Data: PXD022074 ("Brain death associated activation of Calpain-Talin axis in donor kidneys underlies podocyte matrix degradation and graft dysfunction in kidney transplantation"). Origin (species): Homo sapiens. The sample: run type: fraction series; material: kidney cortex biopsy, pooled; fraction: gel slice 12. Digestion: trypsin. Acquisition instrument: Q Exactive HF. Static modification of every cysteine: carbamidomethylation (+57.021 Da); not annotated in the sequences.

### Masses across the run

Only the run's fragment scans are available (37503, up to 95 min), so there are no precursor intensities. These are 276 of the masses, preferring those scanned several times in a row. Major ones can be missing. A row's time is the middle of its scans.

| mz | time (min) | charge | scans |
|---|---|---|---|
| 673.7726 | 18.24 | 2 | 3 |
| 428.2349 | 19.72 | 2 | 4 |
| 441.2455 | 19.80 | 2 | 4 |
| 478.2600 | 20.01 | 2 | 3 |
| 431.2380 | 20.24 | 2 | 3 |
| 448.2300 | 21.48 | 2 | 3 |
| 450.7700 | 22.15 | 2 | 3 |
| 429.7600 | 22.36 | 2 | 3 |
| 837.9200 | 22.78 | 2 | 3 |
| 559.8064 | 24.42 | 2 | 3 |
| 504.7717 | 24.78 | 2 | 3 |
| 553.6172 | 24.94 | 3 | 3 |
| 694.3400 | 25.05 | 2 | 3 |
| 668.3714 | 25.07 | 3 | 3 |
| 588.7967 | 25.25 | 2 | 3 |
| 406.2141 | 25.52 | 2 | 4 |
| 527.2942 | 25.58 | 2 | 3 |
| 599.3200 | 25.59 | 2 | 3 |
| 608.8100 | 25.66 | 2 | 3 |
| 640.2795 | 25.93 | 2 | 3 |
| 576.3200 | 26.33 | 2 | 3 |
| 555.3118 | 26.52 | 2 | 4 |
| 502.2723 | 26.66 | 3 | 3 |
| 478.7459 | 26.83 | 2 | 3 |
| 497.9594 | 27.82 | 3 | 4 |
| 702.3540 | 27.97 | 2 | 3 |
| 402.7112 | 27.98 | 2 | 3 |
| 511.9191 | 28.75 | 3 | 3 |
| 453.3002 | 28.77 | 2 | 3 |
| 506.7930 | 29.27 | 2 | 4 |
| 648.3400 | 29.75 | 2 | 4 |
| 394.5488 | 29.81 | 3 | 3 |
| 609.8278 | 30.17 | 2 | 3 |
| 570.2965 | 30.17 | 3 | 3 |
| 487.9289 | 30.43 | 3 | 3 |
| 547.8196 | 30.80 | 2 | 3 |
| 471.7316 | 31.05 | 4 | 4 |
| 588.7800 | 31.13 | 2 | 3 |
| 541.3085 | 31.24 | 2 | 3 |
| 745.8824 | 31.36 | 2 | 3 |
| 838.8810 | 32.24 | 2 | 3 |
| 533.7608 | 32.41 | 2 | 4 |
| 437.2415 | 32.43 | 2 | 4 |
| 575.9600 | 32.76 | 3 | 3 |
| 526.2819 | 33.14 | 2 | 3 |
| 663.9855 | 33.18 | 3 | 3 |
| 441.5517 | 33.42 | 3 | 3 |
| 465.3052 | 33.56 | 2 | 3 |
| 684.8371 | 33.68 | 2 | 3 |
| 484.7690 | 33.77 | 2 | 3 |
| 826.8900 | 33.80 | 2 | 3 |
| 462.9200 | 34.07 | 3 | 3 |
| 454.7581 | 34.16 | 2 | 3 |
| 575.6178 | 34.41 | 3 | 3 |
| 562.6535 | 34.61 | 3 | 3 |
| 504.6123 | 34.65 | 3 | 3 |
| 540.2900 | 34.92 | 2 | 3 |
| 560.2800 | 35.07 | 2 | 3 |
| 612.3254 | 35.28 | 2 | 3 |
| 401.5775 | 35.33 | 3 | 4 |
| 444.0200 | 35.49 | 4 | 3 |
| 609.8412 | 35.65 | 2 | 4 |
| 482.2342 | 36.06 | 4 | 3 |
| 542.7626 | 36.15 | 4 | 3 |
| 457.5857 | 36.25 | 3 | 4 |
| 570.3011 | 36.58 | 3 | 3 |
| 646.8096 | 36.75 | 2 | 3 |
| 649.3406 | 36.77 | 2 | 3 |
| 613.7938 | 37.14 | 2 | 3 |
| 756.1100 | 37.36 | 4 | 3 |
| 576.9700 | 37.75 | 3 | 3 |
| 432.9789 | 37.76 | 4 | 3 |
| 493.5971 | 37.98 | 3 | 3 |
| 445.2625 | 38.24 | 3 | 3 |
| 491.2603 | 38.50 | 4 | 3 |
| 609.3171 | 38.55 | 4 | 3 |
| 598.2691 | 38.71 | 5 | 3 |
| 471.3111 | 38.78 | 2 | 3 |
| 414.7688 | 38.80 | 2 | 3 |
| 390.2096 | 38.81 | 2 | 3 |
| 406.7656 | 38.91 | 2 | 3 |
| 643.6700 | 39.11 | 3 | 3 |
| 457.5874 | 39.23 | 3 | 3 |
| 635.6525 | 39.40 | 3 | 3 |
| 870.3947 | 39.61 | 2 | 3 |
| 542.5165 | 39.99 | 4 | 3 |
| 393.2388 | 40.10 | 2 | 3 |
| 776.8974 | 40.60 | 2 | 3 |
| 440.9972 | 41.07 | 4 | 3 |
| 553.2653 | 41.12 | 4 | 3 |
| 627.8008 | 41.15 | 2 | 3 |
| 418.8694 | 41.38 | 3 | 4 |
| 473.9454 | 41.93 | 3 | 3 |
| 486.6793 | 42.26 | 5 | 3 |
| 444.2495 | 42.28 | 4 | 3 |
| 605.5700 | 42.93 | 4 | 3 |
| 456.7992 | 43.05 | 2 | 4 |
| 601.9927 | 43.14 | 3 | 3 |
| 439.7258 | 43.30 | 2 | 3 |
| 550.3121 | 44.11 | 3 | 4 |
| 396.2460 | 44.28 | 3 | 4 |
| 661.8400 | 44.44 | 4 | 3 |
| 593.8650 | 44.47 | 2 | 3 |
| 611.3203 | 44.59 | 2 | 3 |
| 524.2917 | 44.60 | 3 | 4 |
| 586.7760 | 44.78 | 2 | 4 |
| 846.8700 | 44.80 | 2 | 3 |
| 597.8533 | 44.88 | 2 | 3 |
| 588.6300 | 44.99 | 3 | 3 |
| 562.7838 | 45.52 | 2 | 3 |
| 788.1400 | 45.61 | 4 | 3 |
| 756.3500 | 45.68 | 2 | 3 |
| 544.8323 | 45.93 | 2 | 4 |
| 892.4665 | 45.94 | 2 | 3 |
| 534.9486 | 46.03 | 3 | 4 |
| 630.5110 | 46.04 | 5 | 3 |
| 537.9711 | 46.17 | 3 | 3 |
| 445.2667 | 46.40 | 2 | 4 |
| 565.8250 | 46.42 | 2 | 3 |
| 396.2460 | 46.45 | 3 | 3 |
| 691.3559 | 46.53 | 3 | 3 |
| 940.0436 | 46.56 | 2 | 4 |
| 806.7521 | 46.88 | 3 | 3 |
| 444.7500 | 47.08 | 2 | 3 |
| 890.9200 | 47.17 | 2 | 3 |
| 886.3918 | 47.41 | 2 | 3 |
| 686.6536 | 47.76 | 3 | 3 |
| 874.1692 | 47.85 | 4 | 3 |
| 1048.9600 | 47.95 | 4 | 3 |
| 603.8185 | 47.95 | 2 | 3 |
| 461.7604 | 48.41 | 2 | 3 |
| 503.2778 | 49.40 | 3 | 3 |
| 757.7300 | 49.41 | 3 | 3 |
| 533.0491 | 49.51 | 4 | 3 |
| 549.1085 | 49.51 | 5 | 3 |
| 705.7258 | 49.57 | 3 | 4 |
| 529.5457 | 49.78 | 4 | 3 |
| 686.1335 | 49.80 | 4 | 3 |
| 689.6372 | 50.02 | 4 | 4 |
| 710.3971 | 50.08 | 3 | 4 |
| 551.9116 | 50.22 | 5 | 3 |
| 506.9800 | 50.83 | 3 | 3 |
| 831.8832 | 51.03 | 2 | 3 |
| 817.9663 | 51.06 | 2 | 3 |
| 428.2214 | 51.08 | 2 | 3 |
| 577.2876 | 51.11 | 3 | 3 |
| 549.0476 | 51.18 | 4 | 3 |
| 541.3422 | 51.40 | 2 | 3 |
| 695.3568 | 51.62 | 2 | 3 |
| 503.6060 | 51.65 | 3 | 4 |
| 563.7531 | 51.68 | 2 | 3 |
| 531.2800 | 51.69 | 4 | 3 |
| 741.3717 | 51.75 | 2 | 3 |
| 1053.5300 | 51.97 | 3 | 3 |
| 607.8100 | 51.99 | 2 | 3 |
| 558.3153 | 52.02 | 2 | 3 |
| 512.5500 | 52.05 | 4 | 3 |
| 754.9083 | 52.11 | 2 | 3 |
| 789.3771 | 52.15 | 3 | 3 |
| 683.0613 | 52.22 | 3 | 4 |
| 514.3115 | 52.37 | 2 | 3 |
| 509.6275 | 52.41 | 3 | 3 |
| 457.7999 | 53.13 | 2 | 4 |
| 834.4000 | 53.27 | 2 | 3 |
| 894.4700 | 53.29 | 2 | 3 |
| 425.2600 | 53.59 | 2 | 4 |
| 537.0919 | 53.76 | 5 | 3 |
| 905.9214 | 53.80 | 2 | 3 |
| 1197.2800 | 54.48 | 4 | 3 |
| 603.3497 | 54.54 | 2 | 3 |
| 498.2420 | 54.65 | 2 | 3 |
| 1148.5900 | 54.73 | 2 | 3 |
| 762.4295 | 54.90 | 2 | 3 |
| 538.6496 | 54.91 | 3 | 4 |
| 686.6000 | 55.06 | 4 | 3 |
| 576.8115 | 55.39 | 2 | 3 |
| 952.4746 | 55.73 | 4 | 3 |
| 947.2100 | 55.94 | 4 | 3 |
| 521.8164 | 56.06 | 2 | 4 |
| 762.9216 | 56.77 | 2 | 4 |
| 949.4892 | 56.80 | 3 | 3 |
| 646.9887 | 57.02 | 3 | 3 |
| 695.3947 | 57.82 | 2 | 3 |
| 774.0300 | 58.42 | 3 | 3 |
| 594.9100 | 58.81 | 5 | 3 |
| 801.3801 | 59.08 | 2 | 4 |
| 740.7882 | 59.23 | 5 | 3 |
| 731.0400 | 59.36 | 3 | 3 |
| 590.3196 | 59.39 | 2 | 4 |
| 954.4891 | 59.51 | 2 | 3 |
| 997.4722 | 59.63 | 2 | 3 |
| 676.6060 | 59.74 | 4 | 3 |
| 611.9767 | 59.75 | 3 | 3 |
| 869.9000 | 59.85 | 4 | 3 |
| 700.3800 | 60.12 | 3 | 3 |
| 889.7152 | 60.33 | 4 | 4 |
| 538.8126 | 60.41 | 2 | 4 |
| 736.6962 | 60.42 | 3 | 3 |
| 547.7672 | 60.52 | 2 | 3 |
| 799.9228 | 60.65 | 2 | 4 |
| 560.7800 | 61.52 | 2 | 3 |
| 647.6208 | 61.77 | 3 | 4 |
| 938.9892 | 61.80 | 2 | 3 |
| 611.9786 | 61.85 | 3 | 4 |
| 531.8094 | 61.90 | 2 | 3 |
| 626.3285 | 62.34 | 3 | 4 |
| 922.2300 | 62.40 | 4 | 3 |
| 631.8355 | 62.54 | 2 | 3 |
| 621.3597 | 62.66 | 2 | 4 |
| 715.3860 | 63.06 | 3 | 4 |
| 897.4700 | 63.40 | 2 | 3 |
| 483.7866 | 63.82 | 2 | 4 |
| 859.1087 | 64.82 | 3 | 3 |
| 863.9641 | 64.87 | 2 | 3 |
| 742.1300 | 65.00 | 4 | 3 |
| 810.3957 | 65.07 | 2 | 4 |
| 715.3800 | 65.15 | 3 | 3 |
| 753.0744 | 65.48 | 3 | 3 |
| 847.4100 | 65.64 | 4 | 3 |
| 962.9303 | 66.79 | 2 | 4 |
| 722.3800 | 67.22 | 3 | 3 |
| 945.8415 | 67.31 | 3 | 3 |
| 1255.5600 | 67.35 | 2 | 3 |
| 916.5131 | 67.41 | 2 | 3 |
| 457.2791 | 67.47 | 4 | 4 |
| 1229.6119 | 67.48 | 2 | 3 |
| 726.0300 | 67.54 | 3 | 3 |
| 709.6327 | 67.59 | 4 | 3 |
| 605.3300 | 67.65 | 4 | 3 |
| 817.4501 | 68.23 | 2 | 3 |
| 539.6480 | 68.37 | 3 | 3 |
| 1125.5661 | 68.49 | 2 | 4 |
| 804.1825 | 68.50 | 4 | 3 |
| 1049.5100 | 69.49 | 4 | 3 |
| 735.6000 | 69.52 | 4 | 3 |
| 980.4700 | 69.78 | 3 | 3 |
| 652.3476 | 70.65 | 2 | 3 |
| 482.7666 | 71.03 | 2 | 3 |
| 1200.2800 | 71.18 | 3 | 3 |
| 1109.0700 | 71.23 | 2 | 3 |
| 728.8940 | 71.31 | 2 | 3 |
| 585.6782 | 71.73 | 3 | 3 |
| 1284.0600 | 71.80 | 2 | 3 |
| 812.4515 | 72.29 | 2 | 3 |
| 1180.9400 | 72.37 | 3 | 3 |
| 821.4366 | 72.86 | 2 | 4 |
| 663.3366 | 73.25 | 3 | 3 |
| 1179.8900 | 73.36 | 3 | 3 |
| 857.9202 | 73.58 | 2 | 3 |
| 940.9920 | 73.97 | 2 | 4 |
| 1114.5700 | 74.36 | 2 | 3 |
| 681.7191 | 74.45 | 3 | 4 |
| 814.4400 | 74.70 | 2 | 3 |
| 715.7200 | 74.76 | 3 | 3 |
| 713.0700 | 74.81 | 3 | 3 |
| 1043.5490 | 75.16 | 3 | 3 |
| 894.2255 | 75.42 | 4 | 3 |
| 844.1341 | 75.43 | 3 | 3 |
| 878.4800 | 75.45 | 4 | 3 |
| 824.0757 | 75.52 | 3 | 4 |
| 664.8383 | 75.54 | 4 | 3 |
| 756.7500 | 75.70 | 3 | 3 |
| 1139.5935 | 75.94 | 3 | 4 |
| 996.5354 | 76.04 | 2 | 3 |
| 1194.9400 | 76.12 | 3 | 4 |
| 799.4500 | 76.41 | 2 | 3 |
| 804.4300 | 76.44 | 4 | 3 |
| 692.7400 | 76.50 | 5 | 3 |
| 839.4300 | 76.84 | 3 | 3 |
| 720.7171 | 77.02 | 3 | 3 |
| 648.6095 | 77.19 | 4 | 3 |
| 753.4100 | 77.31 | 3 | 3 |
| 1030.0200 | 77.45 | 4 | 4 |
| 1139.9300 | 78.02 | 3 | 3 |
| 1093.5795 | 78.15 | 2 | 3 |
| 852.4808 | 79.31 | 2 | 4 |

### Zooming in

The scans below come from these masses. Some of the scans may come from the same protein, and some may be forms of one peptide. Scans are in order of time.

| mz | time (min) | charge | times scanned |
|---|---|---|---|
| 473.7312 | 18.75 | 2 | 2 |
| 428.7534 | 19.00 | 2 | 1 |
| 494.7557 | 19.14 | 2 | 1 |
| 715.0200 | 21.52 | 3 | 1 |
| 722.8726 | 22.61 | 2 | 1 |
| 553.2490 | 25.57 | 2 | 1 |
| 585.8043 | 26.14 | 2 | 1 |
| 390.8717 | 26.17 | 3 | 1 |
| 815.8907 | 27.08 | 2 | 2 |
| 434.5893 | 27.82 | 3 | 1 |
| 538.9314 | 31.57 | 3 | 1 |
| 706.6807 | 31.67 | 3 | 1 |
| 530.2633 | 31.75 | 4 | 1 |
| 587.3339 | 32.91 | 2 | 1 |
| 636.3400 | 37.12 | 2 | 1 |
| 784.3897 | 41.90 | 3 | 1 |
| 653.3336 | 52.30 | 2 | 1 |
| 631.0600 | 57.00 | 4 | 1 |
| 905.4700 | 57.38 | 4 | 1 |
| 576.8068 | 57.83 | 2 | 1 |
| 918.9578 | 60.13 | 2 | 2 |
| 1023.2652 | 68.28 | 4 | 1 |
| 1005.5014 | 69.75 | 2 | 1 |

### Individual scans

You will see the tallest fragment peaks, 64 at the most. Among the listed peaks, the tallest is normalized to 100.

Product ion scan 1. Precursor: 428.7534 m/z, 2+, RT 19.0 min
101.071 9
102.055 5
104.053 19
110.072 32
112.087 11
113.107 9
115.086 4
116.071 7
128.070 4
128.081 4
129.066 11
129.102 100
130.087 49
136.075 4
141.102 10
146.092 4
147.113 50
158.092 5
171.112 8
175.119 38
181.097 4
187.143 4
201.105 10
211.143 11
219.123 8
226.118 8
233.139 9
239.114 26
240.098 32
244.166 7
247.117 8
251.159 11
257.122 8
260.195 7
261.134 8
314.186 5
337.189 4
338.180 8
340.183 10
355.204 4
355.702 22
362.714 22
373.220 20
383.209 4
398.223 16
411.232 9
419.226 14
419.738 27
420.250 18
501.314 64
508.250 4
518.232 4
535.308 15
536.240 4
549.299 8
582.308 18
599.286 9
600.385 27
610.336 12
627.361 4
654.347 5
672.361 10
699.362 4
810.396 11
Best match: QQVPTRK, probability 0.70
From: Translation initiation factor eIF2B subunit delta (EIF2B4, Q9UI10), if the peptide is right
Interpreted peaks:
101.071 9 a1
102.055 5 ?
104.053 19 ?
110.072 32 ?
112.087 11 R-NH3 immonium
113.107 9 ?
115.086 4 ?
116.071 7 ?
128.070 4 ?
128.081 4 ?
129.066 11 ?
129.102 100 y1-H2O
130.087 49 y1-NH3
136.075 4 ?
141.102 10 ?
146.092 4 ?
147.113 50 y1
158.092 5 ?
171.112 8 ?
175.119 38 ?
181.097 4 ?
187.143 4 ?
201.105 10 ?
211.143 11 ?
219.123 8 ?
226.118 8 ?
233.139 9 ?
239.114 26 b2-H2O
240.098 32 b2-NH3
244.166 7 ?
247.117 8 ?
251.159 11 y4^2+
257.122 8 b2
260.195 7 ?
261.134 8 ?
314.186 5 ?
337.189 4 ?
338.180 8 b3-H2O
340.183 10 ?
355.204 4 ?
355.702 22 b6^2+
362.714 22 ?
373.220 20 ?
383.209 4 ?
398.223 16 ?
411.232 9 ?
419.226 14 ?
419.738 27 ?
420.250 18 ?
501.314 64 y4
508.250 4 ?
518.232 4 ?
535.308 15 ?
536.240 4 ?
549.299 8 ?
582.308 18 ?
599.286 9 ?
600.385 27 y5
610.336 12 ?
627.361 4 ?
654.347 5 ?
672.361 10 ?
699.362 4 ?
810.396 11 ?

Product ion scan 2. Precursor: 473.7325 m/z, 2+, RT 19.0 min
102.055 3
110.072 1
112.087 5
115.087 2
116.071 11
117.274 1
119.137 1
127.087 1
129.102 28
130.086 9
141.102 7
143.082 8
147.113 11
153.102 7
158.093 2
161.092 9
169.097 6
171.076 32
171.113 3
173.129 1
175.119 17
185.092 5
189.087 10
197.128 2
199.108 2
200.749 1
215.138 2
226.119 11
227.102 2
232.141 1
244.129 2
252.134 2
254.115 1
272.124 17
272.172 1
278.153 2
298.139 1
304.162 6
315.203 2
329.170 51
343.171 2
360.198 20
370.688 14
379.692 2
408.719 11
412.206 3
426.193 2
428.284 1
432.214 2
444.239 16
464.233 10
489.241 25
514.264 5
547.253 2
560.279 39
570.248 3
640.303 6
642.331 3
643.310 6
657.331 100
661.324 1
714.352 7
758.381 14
Best match: STTPAEQRG, probability 0.99
From: Isoform B of Membrane cofactor protein (CD46, P15529-2) (or a close relative)
Interpreted peaks:
102.055 3 E immonium
110.072 1 ?
112.087 5 R-NH3 immonium
115.087 2 ?
116.071 11 ?
117.274 1 ?
119.137 1 ?
127.087 1 ?
129.102 28 ?
130.086 9 ?
141.102 7 PA-CO internal
143.082 8 ?
147.113 11 ?
153.102 7 ?
158.093 2 ?
161.092 9 a2
169.097 6 PA internal
171.076 32 b2-H2O
171.113 3 TP-CO internal
173.129 1 ?
175.119 17 ?
185.092 5 ?
189.087 10 b2
197.128 2 ?
199.108 2 TP internal
200.749 1 ?
215.138 2 ?
226.119 11 ?
227.102 2 ?
232.141 1 y2
244.129 2 ?
252.134 2 ?
254.115 1 ?
272.124 17 b3-H2O
272.172 1 ?
278.153 2 ?
298.139 1 PAE internal
304.162 6 ?
315.203 2 ?
329.170 51 y6^2+
343.171 2 y3-NH3
360.198 20 y3
370.688 14 y7-H2O^2+
379.692 2 y7^2+
408.719 11 ?
412.206 3 ?
426.193 2 ?
428.284 1 ?
432.214 2 ?
444.239 16 ?
464.233 10 ?
489.241 25 y4
514.264 5 ?
547.253 2 ?
560.279 39 y5
570.248 3 ?
640.303 6 y6-NH3
642.331 3 ?
643.310 6 ?
657.331 100 y6
661.324 1 ?
714.352 7 ?
758.381 14 y7

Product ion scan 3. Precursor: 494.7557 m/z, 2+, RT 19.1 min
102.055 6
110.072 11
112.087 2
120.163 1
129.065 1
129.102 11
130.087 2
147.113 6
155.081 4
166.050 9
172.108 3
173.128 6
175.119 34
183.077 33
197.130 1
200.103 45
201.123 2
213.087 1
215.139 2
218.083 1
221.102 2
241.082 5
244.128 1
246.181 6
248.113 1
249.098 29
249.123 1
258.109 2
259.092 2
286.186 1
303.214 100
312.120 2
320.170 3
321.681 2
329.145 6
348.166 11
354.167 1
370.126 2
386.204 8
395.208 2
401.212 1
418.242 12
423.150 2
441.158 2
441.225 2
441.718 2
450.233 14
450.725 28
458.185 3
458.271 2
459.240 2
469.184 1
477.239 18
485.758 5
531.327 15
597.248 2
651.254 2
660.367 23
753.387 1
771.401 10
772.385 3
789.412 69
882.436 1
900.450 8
Best match: AQEEIDKR, probability 0.99
From: Flavin-containing monooxygenase 5 (FMO5, P49326)
Interpreted peaks:
102.055 6 E immonium
110.072 11 ?
112.087 2 R-NH3 immonium
120.163 1 ?
129.065 1 ?
129.102 11 ?
130.087 2 ?
147.113 6 ?
155.081 4 ?
166.050 9 ?
172.108 3 a2
173.128 6 ?
175.119 34 y1
183.077 33 b2-NH3
197.130 1 ?
200.103 45 b2
201.123 2 ?
213.087 1 ?
215.139 2 ?
218.083 1 ?
221.102 2 ?
241.082 5 EE-H2O internal
244.128 1 DK internal
246.181 6 ?
248.113 1 ?
249.098 29 ?
249.123 1 ?
258.109 2 QE internal
259.092 2 EE internal
286.186 1 y2-NH3
303.214 100 y2
312.120 2 b3-NH3
320.170 3 ?
321.681 2 y5-H2O^2+
329.145 6 b3
348.166 11 ?
354.167 1 ?
370.126 2 ?
386.204 8 y6-H2O^2+
395.208 2 y6^2+
401.212 1 y3-NH3
418.242 12 y3
423.150 2 ?
441.158 2 b4-NH3
441.225 2 ?
441.718 2 ?
450.233 14 y7-H2O^2+
450.725 28 y7-NH3^2+
458.185 3 b4
458.271 2 ?
459.240 2 y7^2+
469.184 1 ?
477.239 18 ?
485.758 5 ?
531.327 15 y4
597.248 2 ?
651.254 2 ?
660.367 23 y5
753.387 1 ?
771.401 10 y6-H2O
772.385 3 y6-NH3
789.412 69 y6
882.436 1 ?
900.450 8 y7-NH3

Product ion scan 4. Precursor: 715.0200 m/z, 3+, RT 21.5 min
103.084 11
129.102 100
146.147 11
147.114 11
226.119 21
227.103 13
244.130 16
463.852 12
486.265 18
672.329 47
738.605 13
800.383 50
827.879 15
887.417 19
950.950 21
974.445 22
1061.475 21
Best match: KDPSKNQGGGLSSSGAGEGQGPK, probability 0.90
From: Bifunctional glutamate/proline--tRNA ligase (EPRS1, P07814)
Interpreted peaks:
103.084 11 ?
129.102 100 y1-H2O
146.147 11 ?
147.114 11 y1
226.119 21 b2-H2O
227.103 13 b2-NH3
244.130 16 b2
463.852 12 ?
486.265 18 y5
672.329 47 y7
738.605 13 ?
800.383 50 y9
827.879 15 ?
887.417 19 y10
950.950 21 ?
974.445 22 y11
1061.475 21 y12

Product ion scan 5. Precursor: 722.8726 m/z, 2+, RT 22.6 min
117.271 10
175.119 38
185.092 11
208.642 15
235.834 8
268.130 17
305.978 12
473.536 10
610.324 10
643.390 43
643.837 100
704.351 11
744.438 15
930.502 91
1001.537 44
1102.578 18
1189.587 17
Best match: ASPSTAGETPSGVKR, probability 0.99
From: Translation initiation factor eIF2B subunit delta (EIF2B4, Q9UI10)
Interpreted peaks:
117.271 10 ?
175.119 38 y1
185.092 11 SP internal
208.642 15 ?
235.834 8 ?
268.130 17 ?
305.978 12 ?
473.536 10 ?
610.324 10 ?
643.390 43 y6
643.837 100 y13^2+
704.351 11 ?
744.438 15 y7
930.502 91 y9
1001.537 44 y10
1102.578 18 y11
1189.587 17 ?

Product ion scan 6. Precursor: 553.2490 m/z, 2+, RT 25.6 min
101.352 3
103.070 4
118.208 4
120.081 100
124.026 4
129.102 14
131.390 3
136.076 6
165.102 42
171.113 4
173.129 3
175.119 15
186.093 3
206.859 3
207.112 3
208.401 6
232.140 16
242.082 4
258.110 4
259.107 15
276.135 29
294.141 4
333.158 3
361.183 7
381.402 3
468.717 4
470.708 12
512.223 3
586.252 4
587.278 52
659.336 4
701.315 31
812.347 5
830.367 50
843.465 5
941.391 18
Best match: FQENPEEGR, probability 0.99
From: Flavin-containing monooxygenase 5 (FMO5, P49326)
Interpreted peaks:
101.352 3 ?
103.070 4 ?
118.208 4 ?
120.081 100 F immonium
124.026 4 ?
129.102 14 ?
131.390 3 ?
136.076 6 ?
165.102 42 ?
171.113 4 ?
173.129 3 ?
175.119 15 y1
186.093 3 ?
206.859 3 ?
207.112 3 ?
208.401 6 ?
232.140 16 y2
242.082 4 ?
258.110 4 QE internal
259.107 15 b2-NH3
276.135 29 b2
294.141 4 y5^2+
333.158 3 ?
361.183 7 y3
381.402 3 ?
468.717 4 ?
470.708 12 y8-H2O^2+
512.223 3 ?
586.252 4 ?
587.278 52 y5
659.336 4 ?
701.315 31 y6
812.347 5 y7-H2O
830.367 50 y7
843.465 5 ?
941.391 18 y8-NH3

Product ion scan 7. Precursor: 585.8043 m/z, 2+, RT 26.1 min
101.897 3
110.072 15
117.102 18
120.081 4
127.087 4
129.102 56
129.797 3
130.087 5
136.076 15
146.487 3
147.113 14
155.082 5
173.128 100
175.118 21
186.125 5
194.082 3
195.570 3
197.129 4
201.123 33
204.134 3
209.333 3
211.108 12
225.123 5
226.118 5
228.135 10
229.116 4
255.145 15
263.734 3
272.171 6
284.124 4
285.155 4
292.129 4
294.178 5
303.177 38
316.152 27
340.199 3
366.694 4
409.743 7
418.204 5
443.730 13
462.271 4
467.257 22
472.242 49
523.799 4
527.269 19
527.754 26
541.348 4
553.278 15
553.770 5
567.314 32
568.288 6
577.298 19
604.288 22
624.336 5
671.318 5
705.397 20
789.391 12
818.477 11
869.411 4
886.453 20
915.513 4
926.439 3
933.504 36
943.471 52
Best match: VQGPGKWDGAR, probability 0.99
From: Flavin-containing monooxygenase 5 (FMO5, P49326)
Interpreted peaks:
101.897 3 ?
110.072 15 ?
117.102 18 ?
120.081 4 ?
127.087 4 GP-CO internal
129.102 56 ?
129.797 3 ?
130.087 5 ?
136.076 15 ?
146.487 3 ?
147.113 14 ?
155.082 5 GP internal
173.128 100 ?
175.118 21 y1
186.125 5 GK internal
194.082 3 ?
195.570 3 ?
197.129 4 ?
201.123 33 ?
204.134 3 ?
209.333 3 ?
211.108 12 b2-NH3
225.123 5 ?
226.118 5 ?
228.135 10 b2
229.116 4 ?
255.145 15 ?
263.734 3 ?
272.171 6 ?
284.124 4 ?
285.155 4 b3
292.129 4 ?
294.178 5 ?
303.177 38 y3
316.152 27 ?
340.199 3 GPGK internal
366.694 4 y6^2+
409.743 7 ?
418.204 5 y4
443.730 13 y8^2+
462.271 4 ?
467.257 22 ?
472.242 49 y9^2+
523.799 4 ?
527.269 19 y10-H2O^2+
527.754 26 y10-NH3^2+
541.348 4 ?
553.278 15 ?
553.770 5 ?
567.314 32 ?
568.288 6 ?
577.298 19 parent-NH3^2+
604.288 22 y5
624.336 5 ?
671.318 5 ?
705.397 20 ?
789.391 12 y7
818.477 11 ?
869.411 4 ?
886.453 20 y8
915.513 4 ?
926.439 3 y9-NH3
933.504 36 ?
943.471 52 y9

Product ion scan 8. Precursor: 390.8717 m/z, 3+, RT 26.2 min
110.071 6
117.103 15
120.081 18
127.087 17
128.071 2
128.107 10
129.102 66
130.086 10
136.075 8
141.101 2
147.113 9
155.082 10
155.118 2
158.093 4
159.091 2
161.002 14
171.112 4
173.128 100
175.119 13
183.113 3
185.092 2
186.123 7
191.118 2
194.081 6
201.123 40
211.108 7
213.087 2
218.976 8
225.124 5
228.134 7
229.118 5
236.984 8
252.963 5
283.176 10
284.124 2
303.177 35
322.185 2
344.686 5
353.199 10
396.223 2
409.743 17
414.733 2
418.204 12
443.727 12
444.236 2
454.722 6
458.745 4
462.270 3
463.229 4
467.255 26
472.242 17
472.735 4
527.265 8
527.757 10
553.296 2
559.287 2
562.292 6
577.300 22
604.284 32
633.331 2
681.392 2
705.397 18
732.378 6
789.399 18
The same neutral mass as scan 7, at another charge and at about the same time. Recurring here: scan 7's b2, y1, y3, y4, y5, y7, y8^2+ and y9^2+.
Best match: VQGPGKWDGAR, probability 0.99
From: Flavin-containing monooxygenase 5 (FMO5, P49326)
Interpreted peaks:
110.071 6 ?
117.103 15 ?
120.081 18 ?
127.087 17 ?
128.071 2 ?
128.107 10 ?
129.102 66 ?
130.086 10 ?
136.075 8 ?
141.101 2 ?
147.113 9 ?
155.082 10 ?
155.118 2 ?
158.093 4 y1-NH3
159.091 2 W immonium
161.002 14 ?
171.112 4 ?
173.128 100 ?
175.119 13 y1
183.113 3 ?
185.092 2 ?
186.123 7 ?
191.118 2 ?
194.081 6 ?
201.123 40 ?
211.108 7 b2-NH3
213.087 2 ?
218.976 8 ?
225.124 5 ?
228.134 7 b2
229.118 5 ?
236.984 8 ?
252.963 5 ?
283.176 10 PGK internal
284.124 2 ?
303.177 35 y3
322.185 2 ?
344.686 5 ?
353.199 10 ?
396.223 2 ?
409.743 17 ?
414.733 2 ?
418.204 12 y4
443.727 12 y8^2+
444.236 2 ?
454.722 6 ?
458.745 4 ?
462.270 3 ?
463.229 4 b9^2+
467.255 26 ?
472.242 17 y9^2+
472.735 4 ?
527.265 8 y10-H2O^2+
527.757 10 y10-NH3^2+
553.296 2 ?
559.287 2 ?
562.292 6 ?
577.300 22 ?
604.284 32 y5
633.331 2 ?
681.392 2 ?
705.397 18 ?
732.378 6 y6
789.399 18 y7

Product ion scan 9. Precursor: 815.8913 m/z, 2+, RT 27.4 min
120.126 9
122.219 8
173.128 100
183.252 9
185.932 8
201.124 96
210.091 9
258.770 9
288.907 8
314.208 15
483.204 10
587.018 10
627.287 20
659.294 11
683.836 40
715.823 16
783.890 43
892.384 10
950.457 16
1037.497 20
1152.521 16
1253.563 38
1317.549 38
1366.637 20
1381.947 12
Best match: TVITDSSYKENAM[+15.9949]R, probability 0.60
From: UDP-glucuronosyltransferase 2A3 (UGT2A3, Q6UWM9), if the peptide is right
Interpreted peaks:
120.126 9 ?
122.219 8 ?
173.128 100 a2
183.252 9 ?
185.932 8 ?
201.124 96 b2
210.091 9 ?
258.770 9 ?
288.907 8 ?
314.208 15 b3
483.204 10 ?
587.018 10 ?
627.287 20 ?
659.294 11 y11^2+
683.836 40 y12-CH4SO^2+
715.823 16 y12^2+
783.890 43 parent-CH4SO^2+
892.384 10 ?
950.457 16 ?
1037.497 20 y9-CH4SO
1152.521 16 y10-CH4SO
1253.563 38 ?
1317.549 38 y11
1366.637 20 ?
1381.947 12 ?

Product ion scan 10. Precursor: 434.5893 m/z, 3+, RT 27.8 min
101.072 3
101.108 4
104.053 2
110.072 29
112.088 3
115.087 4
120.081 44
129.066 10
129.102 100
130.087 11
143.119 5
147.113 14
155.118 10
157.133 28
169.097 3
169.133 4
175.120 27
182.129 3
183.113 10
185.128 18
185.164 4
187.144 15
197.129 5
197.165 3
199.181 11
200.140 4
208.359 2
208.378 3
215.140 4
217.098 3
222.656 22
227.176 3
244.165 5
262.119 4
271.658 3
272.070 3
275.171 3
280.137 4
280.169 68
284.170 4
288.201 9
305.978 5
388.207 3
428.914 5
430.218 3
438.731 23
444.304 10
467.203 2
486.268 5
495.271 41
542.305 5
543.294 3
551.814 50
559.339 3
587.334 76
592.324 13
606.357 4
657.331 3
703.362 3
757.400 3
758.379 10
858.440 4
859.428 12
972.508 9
Best match: KAILTTDDRIR, probability 0.99
From: Flavin-containing monooxygenase 5 (FMO5, P49326)
Interpreted peaks:
101.072 3 ?
101.108 4 a1
104.053 2 ?
110.072 29 ?
112.088 3 R-NH3 immonium
115.087 4 ?
120.081 44 ?
129.066 10 ?
129.102 100 ?
130.087 11 ?
143.119 5 ?
147.113 14 ?
155.118 10 ?
157.133 28 AI-CO internal
169.097 3 ?
169.133 4 ?
175.120 27 y1
182.129 3 b2-H2O
183.113 10 b2-NH3
185.128 18 AI internal
185.164 4 ?
187.144 15 LT-CO internal
197.129 5 LT-H2O internal
197.165 3 ?
199.181 11 IL-CO internal
200.140 4 b2
208.359 2 ?
208.378 3 ?
215.140 4 LT internal
217.098 3 ?
222.656 22 y3^2+
227.176 3 IL internal
244.165 5 ?
262.119 4 ?
271.658 3 y4-NH3^2+
272.070 3 ?
275.171 3 ?
280.137 4 ?
280.169 68 y4^2+
284.170 4 ?
288.201 9 y2
305.978 5 ?
388.207 3 y6^2+
428.914 5 parent-NH3^3+
430.218 3 y7-NH3^2+
438.731 23 y7^2+
444.304 10 y3
467.203 2 ?
486.268 5 y8-H2O^2+
495.271 41 y8^2+
542.305 5 y4-NH3
543.294 3 ?
551.814 50 y9^2+
559.339 3 ?
587.334 76 y10^2+
592.324 13 ?
606.357 4 ?
657.331 3 y5-NH3
703.362 3 ?
757.400 3 y6-H2O
758.379 10 y6-NH3
858.440 4 ?
859.428 12 y7-NH3
972.508 9 y8-NH3

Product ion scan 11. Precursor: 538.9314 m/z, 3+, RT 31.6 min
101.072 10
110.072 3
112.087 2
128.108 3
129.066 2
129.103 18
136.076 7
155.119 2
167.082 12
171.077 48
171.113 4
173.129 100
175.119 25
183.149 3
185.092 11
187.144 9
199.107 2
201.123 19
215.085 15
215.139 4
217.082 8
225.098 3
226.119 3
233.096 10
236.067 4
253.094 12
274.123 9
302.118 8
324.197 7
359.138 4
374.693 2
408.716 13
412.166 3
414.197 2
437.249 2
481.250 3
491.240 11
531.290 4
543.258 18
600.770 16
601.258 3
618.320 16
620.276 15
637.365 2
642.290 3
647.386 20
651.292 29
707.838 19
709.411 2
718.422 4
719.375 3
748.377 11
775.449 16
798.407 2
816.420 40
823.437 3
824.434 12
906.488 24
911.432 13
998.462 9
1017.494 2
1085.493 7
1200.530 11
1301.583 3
Best match: TVITDSSYKENAMR, probability 0.99
From: UDP-glucuronosyltransferase 2A3 (UGT2A3, Q6UWM9)
Interpreted peaks:
101.072 10 ?
110.072 3 ?
112.087 2 R-NH3 immonium
128.108 3 ?
129.066 2 ?
129.103 18 ?
136.076 7 Y immonium
155.119 2 ?
167.082 12 ?
171.077 48 ?
171.113 4 ?
173.129 100 a2
175.119 25 y1
183.149 3 ?
185.092 11 ?
187.144 9 IT-CO internal
199.107 2 ?
201.123 19 b2
215.085 15 ?
215.139 4 IT internal
217.082 8 TD internal
225.098 3 ?
226.119 3 ?
233.096 10 ?
236.067 4 ?
253.094 12 ?
274.123 9 ?
302.118 8 ?
324.197 7 ?
359.138 4 ?
374.693 2 y6^2+
408.716 13 ?
412.166 3 ?
414.197 2 ?
437.249 2 ?
481.250 3 ?
491.240 11 y4
531.290 4 ?
543.258 18 y9^2+
600.770 16 y10^2+
601.258 3 ?
618.320 16 ?
620.276 15 y5
637.365 2 ?
642.290 3 y11-H2O^2+
647.386 20 ?
651.292 29 y11^2+
707.838 19 y12^2+
709.411 2 ?
718.422 4 ?
719.375 3 ?
748.377 11 y6
775.449 16 ?
798.407 2 ?
816.420 40 ?
823.437 3 ?
824.434 12 ?
906.488 24 ?
911.432 13 y7
998.462 9 y8
1017.494 2 ?
1085.493 7 y9
1200.530 11 y10
1301.583 3 y11

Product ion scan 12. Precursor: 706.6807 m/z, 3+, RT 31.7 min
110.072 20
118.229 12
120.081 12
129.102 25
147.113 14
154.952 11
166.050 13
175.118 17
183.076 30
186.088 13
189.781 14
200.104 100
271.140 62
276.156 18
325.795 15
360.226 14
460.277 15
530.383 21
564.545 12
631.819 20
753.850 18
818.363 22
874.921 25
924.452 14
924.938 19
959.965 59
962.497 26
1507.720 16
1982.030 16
Best match: AQAVLEEDHYGMEDVKKR, probability 0.99
From: Lon protease homolog, mitochondrial (LONP1, P36776)
Interpreted peaks:
110.072 20 H immonium
118.229 12 ?
120.081 12 ?
129.102 25 ?
147.113 14 ?
154.952 11 ?
166.050 13 ?
175.118 17 y1
183.076 30 b2-NH3
186.088 13 ?
189.781 14 ?
200.104 100 b2
271.140 62 b3
276.156 18 ?
325.795 15 ?
360.226 14 ?
460.277 15 ?
530.383 21 y4
564.545 12 ?
631.819 20 y10^2+
753.850 18 y12^2+
818.363 22 y13^2+
874.921 25 y14^2+
924.452 14 y15^2+
924.938 19 ?
959.965 59 y16^2+
962.497 26 y8
1507.720 16 ?
1982.030 16 ?

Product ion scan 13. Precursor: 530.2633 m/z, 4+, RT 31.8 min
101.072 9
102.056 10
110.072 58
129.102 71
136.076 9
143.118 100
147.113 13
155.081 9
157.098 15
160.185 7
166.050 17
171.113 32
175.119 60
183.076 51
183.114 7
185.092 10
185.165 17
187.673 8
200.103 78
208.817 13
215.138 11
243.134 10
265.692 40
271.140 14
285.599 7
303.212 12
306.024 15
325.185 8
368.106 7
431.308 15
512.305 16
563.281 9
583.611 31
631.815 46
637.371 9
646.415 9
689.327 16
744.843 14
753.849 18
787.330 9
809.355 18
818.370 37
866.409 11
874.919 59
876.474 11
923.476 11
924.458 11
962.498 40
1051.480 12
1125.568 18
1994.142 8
The same neutral mass as scan 12, in a different charge state and at about the same time. Shared peaks include scan 12's b3, y1, y8, y10^2+, y12^2+, y13^2+, y14^2+ and y15^2+.
Best match: AQAVLEEDHYGMEDVKKR, probability 0.99
From: Lon protease homolog, mitochondrial (LONP1, P36776)
Interpreted peaks:
101.072 9 Q immonium
102.056 10 E immonium
110.072 58 H immonium
129.102 71 ?
136.076 9 Y immonium
143.118 100 AV-CO internal
147.113 13 ?
155.081 9 ?
157.098 15 ?
160.185 7 ?
166.050 17 ?
171.113 32 AV internal
175.119 60 y1
183.076 51 b2-NH3
183.114 7 ?
185.092 10 ?
185.165 17 ?
187.673 8 ?
200.103 78 b2
208.817 13 ?
215.138 11 LE-CO internal
243.134 10 LE internal
265.692 40 y4^2+
271.140 14 b3
285.599 7 ?
303.212 12 y2
306.024 15 ?
325.185 8 ?
368.106 7 ?
431.308 15 y3
512.305 16 ?
563.281 9 y9^2+
583.611 31 y14^3+
631.815 46 y10^2+
637.371 9 ?
646.415 9 ?
689.327 16 y11^2+
744.843 14 y12-H2O^2+
753.849 18 y12^2+
787.330 9 ?
809.355 18 y13-H2O^2+
818.370 37 y13^2+
866.409 11 y14-NH3^2+
874.919 59 y14^2+
876.474 11 ?
923.476 11 ?
924.458 11 y15^2+
962.498 40 y8
1051.480 12 ?
1125.568 18 y9
1994.142 8 ?

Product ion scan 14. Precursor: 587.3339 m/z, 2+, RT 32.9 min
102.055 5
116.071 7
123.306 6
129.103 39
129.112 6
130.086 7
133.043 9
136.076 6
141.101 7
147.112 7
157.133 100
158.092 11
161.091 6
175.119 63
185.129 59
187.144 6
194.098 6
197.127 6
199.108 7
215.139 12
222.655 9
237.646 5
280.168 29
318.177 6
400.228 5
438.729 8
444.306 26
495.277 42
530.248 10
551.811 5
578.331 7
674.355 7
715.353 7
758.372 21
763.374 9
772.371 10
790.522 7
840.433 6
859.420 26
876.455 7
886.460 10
Compared with scan 10, this peptide measures about 128.09 Da lighter. Shared peaks include scan 10's y1, y3, y7^2+, y8^2+ and y9^2+.
Best match: AILTTDDRIR, probability 0.99
From: Flavin-containing monooxygenase 5 (FMO5, P49326)
Interpreted peaks:
102.055 5 ?
116.071 7 ?
123.306 6 ?
129.103 39 ?
129.112 6 R immonium
130.086 7 ?
133.043 9 ?
136.076 6 ?
141.101 7 ?
147.112 7 ?
157.133 100 a2
158.092 11 y1-NH3
161.091 6 ?
175.119 63 y1
185.129 59 b2
187.144 6 LT-CO internal
194.098 6 ?
197.127 6 LT-H2O internal
199.108 7 ?
215.139 12 LT internal
222.655 9 ?
237.646 5 ?
280.168 29 ?
318.177 6 ?
400.228 5 ?
438.729 8 y7^2+
444.306 26 y3
495.277 42 y8^2+
530.248 10 ?
551.811 5 y9^2+
578.331 7 parent-H2O^2+
674.355 7 y5
715.353 7 ?
758.372 21 y6-NH3
763.374 9 ?
772.371 10 ?
790.522 7 ?
840.433 6 ?
859.420 26 y7-NH3
876.455 7 y7
886.460 10 b8

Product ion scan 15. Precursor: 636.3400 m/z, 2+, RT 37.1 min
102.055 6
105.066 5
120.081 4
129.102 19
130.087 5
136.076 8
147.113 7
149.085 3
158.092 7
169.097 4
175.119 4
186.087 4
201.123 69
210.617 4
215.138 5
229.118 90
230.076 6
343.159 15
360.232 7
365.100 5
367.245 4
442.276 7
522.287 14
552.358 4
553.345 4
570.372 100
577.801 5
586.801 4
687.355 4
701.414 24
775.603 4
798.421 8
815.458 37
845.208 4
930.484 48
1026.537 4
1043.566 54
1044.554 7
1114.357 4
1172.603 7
Best match: VELDNMPLRGK, probability 0.99
From: Non-POU domain-containing octamer-binding protein (NONO, Q15233)
Interpreted peaks:
102.055 6 E immonium
105.066 5 ?
120.081 4 ?
129.102 19 y1-H2O
130.087 5 y1-NH3
136.076 8 ?
147.113 7 y1
149.085 3 ?
158.092 7 ?
169.097 4 ?
175.119 4 ?
186.087 4 ?
201.123 69 a2
210.617 4 ?
215.138 5 ?
229.118 90 b2
230.076 6 DN internal
343.159 15 LDN internal
360.232 7 y3
365.100 5 ?
367.245 4 PLR internal
442.276 7 ?
522.287 14 y9^2+
552.358 4 ?
553.345 4 y5-NH3
570.372 100 y5
577.801 5 y10-H2O^2+
586.801 4 y10^2+
687.355 4 ?
701.414 24 y6
775.603 4 ?
798.421 8 y7-NH3
815.458 37 y7
845.208 4 ?
930.484 48 y8
1026.537 4 y9-NH3
1043.566 54 y9
1044.554 7 ?
1114.357 4 ?
1172.603 7 y10

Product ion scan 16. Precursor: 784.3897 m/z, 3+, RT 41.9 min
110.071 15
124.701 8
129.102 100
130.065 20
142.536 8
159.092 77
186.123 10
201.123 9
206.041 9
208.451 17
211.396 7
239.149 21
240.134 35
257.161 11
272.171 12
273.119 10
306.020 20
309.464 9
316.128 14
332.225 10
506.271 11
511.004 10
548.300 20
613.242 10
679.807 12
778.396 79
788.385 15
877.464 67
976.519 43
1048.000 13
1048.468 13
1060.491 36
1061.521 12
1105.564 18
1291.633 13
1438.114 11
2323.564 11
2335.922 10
Best match: KQPDFATSGQWEVVTESEGKK, probability 0.90
From: Flavin-containing monooxygenase 5 (FMO5, P49326)
Interpreted peaks:
110.071 15 ?
124.701 8 ?
129.102 100 y1-H2O
130.065 20 ?
142.536 8 ?
159.092 77 W immonium
186.123 10 GK internal
201.123 9 VT internal
206.041 9 ?
208.451 17 ?
211.396 7 ?
239.149 21 b2-H2O
240.134 35 b2-NH3
257.161 11 b2
272.171 12 ?
273.119 10 SGQ internal
306.020 20 ?
309.464 9 ?
316.128 14 WE internal
332.225 10 y3
506.271 11 ?
511.004 10 ?
548.300 20 y5
613.242 10 ?
679.807 12 b12-NH3^2+
778.396 79 y7
788.385 15 b7
877.464 67 y8
976.519 43 y9
1048.000 13 y19^2+
1048.468 13 ?
1060.491 36 b10
1061.521 12 ?
1105.564 18 y10
1291.633 13 y11
1438.114 11 ?
2323.564 11 ?
2335.922 10 ?

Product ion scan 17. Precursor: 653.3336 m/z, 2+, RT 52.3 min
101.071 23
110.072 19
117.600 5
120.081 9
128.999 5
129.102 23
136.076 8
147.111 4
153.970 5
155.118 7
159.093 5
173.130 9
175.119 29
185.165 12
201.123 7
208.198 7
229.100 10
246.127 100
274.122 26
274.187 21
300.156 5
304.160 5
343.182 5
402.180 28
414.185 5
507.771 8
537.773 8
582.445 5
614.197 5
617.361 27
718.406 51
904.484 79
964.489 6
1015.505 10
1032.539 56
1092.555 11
Best match: CLQWTTVIER, probability 0.99
From: RAC-alpha serine/threonine-protein kinase (AKT1, P31749) (or a close relative)
Interpreted peaks:
101.071 23 Q immonium
110.072 19 ?
117.600 5 ?
120.081 9 ?
128.999 5 ?
129.102 23 ?
136.076 8 ?
147.111 4 ?
153.970 5 ?
155.118 7 ?
159.093 5 W immonium
173.130 9 ?
175.119 29 y1
185.165 12 ?
201.123 7 TV internal
208.198 7 ?
229.100 10 ?
246.127 100 a2
274.122 26 b2
274.187 21 ?
300.156 5 ?
304.160 5 y2
343.182 5 ?
402.180 28 b3
414.185 5 ?
507.771 8 y8-H2O^2+
537.773 8 ?
582.445 5 ?
614.197 5 ?
617.361 27 y5
718.406 51 y6
904.484 79 y7
964.489 6 ?
1015.505 10 y8-NH3
1032.539 56 y8
1092.555 11 ?

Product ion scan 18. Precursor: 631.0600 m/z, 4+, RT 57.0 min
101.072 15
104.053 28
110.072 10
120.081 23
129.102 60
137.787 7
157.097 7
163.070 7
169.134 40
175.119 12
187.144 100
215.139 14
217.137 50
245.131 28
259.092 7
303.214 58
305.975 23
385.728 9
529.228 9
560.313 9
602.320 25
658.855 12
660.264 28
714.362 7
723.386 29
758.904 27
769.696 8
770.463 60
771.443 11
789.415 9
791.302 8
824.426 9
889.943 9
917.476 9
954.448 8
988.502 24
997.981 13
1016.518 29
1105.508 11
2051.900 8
Relative to scan 3, the neutral mass is about 1532.71 Da heavier. The peaks in common include scan 3's y1, y2 and y6.
Best match: TLPSQSEMMAEISKAQEEIDKR, probability 0.99
From: Flavin-containing monooxygenase 5 (FMO5, P49326)
Interpreted peaks:
101.072 15 Q immonium
104.053 28 M immonium
110.072 10 ?
120.081 23 ?
129.102 60 ?
137.787 7 ?
157.097 7 ?
163.070 7 ?
169.134 40 ?
175.119 12 y1
187.144 100 a2
215.139 14 b2
217.137 50 ?
245.131 28 ?
259.092 7 EE internal
303.214 58 y2
305.975 23 ?
385.728 9 ?
529.228 9 PSQSE internal
560.313 9 ?
602.320 25 y10^2+
658.855 12 y11^2+
660.264 28 PSQSEM internal
714.362 7 ?
723.386 29 y12^2+
758.904 27 y13^2+
769.696 8 y20^3+
770.463 60 ?
771.443 11 ?
789.415 9 y6
791.302 8 ?
824.426 9 y14^2+
889.943 9 y15^2+
917.476 9 y7
954.448 8 y16^2+
988.502 24 y8
997.981 13 y17^2+
1016.518 29 ?
1105.508 11 y19^2+
2051.900 8 ?

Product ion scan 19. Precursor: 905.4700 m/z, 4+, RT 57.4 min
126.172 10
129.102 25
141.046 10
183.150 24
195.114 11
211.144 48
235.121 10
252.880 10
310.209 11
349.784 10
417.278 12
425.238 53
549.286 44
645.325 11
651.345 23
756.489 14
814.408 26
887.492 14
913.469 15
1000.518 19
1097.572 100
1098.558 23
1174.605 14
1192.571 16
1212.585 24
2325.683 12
Best match: unknown

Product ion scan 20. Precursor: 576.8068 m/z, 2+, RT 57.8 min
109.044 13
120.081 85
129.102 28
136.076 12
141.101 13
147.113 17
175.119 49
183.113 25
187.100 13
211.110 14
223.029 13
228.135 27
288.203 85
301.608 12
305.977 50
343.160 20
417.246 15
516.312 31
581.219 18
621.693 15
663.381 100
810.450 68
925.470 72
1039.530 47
Best match: LNDFFVEIR, probability 0.99
From: UDP-glucuronosyltransferase 2A3 (UGT2A3, Q6UWM9)
Interpreted peaks:
109.044 13 ?
120.081 85 F immonium
129.102 28 ?
136.076 12 ?
141.101 13 ?
147.113 17 ?
175.119 49 y1
183.113 25 ?
187.100 13 ?
211.110 14 b2-NH3
223.029 13 ?
228.135 27 b2
288.203 85 y2
301.608 12 ?
305.977 50 ?
343.160 20 b3
417.246 15 y3
516.312 31 y4
581.219 18 ?
621.693 15 ?
663.381 100 y5
810.450 68 y6
925.470 72 y7
1039.530 47 y8

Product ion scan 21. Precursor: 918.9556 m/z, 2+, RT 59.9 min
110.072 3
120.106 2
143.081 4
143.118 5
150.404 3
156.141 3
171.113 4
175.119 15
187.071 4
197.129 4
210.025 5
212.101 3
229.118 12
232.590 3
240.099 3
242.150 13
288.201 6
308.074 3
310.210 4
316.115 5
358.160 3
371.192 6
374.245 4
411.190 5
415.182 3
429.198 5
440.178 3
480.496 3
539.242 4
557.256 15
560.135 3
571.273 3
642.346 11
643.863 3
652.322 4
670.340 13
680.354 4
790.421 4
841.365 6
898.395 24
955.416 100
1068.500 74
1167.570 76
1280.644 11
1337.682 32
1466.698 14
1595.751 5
Best match: none found

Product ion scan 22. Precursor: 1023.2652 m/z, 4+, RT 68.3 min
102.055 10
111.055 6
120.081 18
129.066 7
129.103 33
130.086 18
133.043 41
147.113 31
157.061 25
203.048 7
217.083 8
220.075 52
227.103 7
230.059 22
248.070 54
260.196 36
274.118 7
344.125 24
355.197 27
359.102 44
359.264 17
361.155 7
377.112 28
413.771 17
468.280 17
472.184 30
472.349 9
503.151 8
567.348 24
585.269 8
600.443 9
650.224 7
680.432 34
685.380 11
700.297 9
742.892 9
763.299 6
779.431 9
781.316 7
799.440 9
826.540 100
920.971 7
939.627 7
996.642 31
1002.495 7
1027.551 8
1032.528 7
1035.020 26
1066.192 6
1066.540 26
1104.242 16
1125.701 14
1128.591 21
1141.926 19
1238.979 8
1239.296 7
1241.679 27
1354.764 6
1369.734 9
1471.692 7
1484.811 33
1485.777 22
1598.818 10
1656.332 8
Best match: CSEGSFLLTTFPRPVTVEPMDQLDDEEGLPEKLVIK, probability 0.99
From: Non-POU domain-containing octamer-binding protein (NONO, Q15233)
Interpreted peaks:
102.055 10 E immonium
111.055 6 ?
120.081 18 F immonium
129.066 7 ?
129.103 33 y1-H2O
130.086 18 y1-NH3
133.043 41 a1
147.113 31 y1
157.061 25 ?
203.048 7 ?
217.083 8 SE internal
220.075 52 a2
227.103 7 EP internal
230.059 22 b2-H2O
248.070 54 b2
260.196 36 y2
274.118 7 ?
344.125 24 PMD internal
355.197 27 PEK internal
359.102 44 b3-H2O
359.264 17 y3
361.155 7 ?
377.112 28 b3
413.771 17 y7^2+
468.280 17 LPEK internal
472.184 30 PMDQ internal
472.349 9 y4
503.151 8 b5-H2O
567.348 24 PEKLV internal
585.269 8 PMDQL internal
600.443 9 y5
650.224 7 b6-H2O
680.432 34 PEKLVI internal
685.380 11 y12^2+
700.297 9 PMDQLD internal
742.892 9 y13^2+
763.299 6 b7-H2O
779.431 9 ?
781.316 7 b7
799.440 9 y14^2+
826.540 100 y7
920.971 7 y16^2+
939.627 7 y8
996.642 31 y9
1002.495 7 b18-H2O^2+
1027.551 8 ?
1032.528 7 y27^3+
1035.020 26 y18^2+
1066.192 6 ?
1066.540 26 ?
1104.242 16 ?
1125.701 14 y10
1128.591 21 ?
1141.926 19 ?
1238.979 8 ?
1239.296 7 ?
1241.679 27 ?
1354.764 6 ?
1369.734 9 y12
1471.692 7 ?
1484.811 33 ?
1485.777 22 ?
1598.818 10 y28^2+
1656.332 8 ?

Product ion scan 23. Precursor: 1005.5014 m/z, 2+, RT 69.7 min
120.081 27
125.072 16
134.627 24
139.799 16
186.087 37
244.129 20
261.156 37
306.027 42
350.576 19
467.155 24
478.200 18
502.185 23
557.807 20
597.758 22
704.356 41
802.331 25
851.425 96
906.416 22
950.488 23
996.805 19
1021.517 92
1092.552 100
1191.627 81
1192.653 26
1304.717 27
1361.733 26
Best match: ANNSDFGLVAAVFTNDINK, probability 0.99
From: Retinal dehydrogenase 2 (ALDH1A2, O94788)
Interpreted peaks:
120.081 27 F immonium
125.072 16 ?
134.627 24 ?
139.799 16 ?
186.087 37 b2
244.129 20 y2-NH3
261.156 37 y2
306.027 42 ?
350.576 19 ?
467.155 24 ?
478.200 18 ?
502.185 23 b5
557.807 20 ?
597.758 22 ?
704.356 41 y6
802.331 25 b8-NH3
851.425 96 y7
906.416 22 ?
950.488 23 y8
996.805 19 ?
1021.517 92 y9
1092.552 100 y10
1191.627 81 y11
1192.653 26 ?
1304.717 27 y12
1361.733 26 y13

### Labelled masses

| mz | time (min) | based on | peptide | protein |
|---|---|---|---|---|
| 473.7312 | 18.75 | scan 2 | STTPAEQRG | CD46 (or a close relative) |
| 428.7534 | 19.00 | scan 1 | QQVPTRK (uncertain) | EIF2B4, if the peptide is right |
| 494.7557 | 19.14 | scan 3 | AQEEIDKR | FMO5 |
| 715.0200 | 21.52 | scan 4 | KDPSKNQGGGLSSSGAGEGQGPK | EPRS1 |
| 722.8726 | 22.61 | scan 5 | ASPSTAGETPSGVKR | EIF2B4 |
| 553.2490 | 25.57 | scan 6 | FQENPEEGR | FMO5 |
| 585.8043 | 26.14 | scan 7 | VQGPGKWDGAR | FMO5 |
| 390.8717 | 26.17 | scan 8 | VQGPGKWDGAR | FMO5 |
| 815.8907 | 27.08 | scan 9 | TVITDSSYKENAM[+15.9949]R (uncertain) | UGT2A3, if the peptide is right |
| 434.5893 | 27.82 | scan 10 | KAILTTDDRIR | FMO5 |
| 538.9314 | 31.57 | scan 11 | TVITDSSYKENAMR | UGT2A3 |
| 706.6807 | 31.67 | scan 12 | AQAVLEEDHYGMEDVKKR | LONP1 |
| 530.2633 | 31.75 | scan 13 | AQAVLEEDHYGMEDVKKR | LONP1 |
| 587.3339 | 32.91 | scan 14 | AILTTDDRIR | FMO5 |
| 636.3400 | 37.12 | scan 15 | VELDNMPLRGK | NONO |
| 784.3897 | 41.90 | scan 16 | KQPDFATSGQWEVVTESEGKK | FMO5 |
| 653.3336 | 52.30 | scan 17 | CLQWTTVIER | AKT1 (or a close relative) |
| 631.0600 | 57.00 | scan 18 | TLPSQSEMMAEISKAQEEIDKR | FMO5 |
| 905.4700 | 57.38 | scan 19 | unknown | - |
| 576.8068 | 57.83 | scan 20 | LNDFFVEIR | UGT2A3 |
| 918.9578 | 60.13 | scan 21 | unknown | - |
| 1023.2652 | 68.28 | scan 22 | CSEGSFLLTTFPRPVTVEPMDQLDDEEGLPEKLVIK | NONO |
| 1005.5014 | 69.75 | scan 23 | ANNSDFGLVAAVFTNDINK | ALDH1A2 |

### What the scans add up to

- Scans 3, 6, 7, 8, 10, 14, 16 and 18: 7 peptides of Flavin-containing monooxygenase 5 (FMO5, P49326). These scans cover residues 44-52, 116-136, 398-419 and 475-496 of its 533 residues.
- Scans 11 and 20: 2 peptides of UDP-glucuronosyltransferase 2A3 (UGT2A3, Q6UWM9). These scans cover residues 110-118 and 429-442 of its 527 residues. Scan 9 may belong here too.
- Scans 15 and 22: 2 peptides of Non-POU domain-containing octamer-binding protein (NONO, Q15233). These scans cover residues 127-137 and 208-243 of its 471 residues.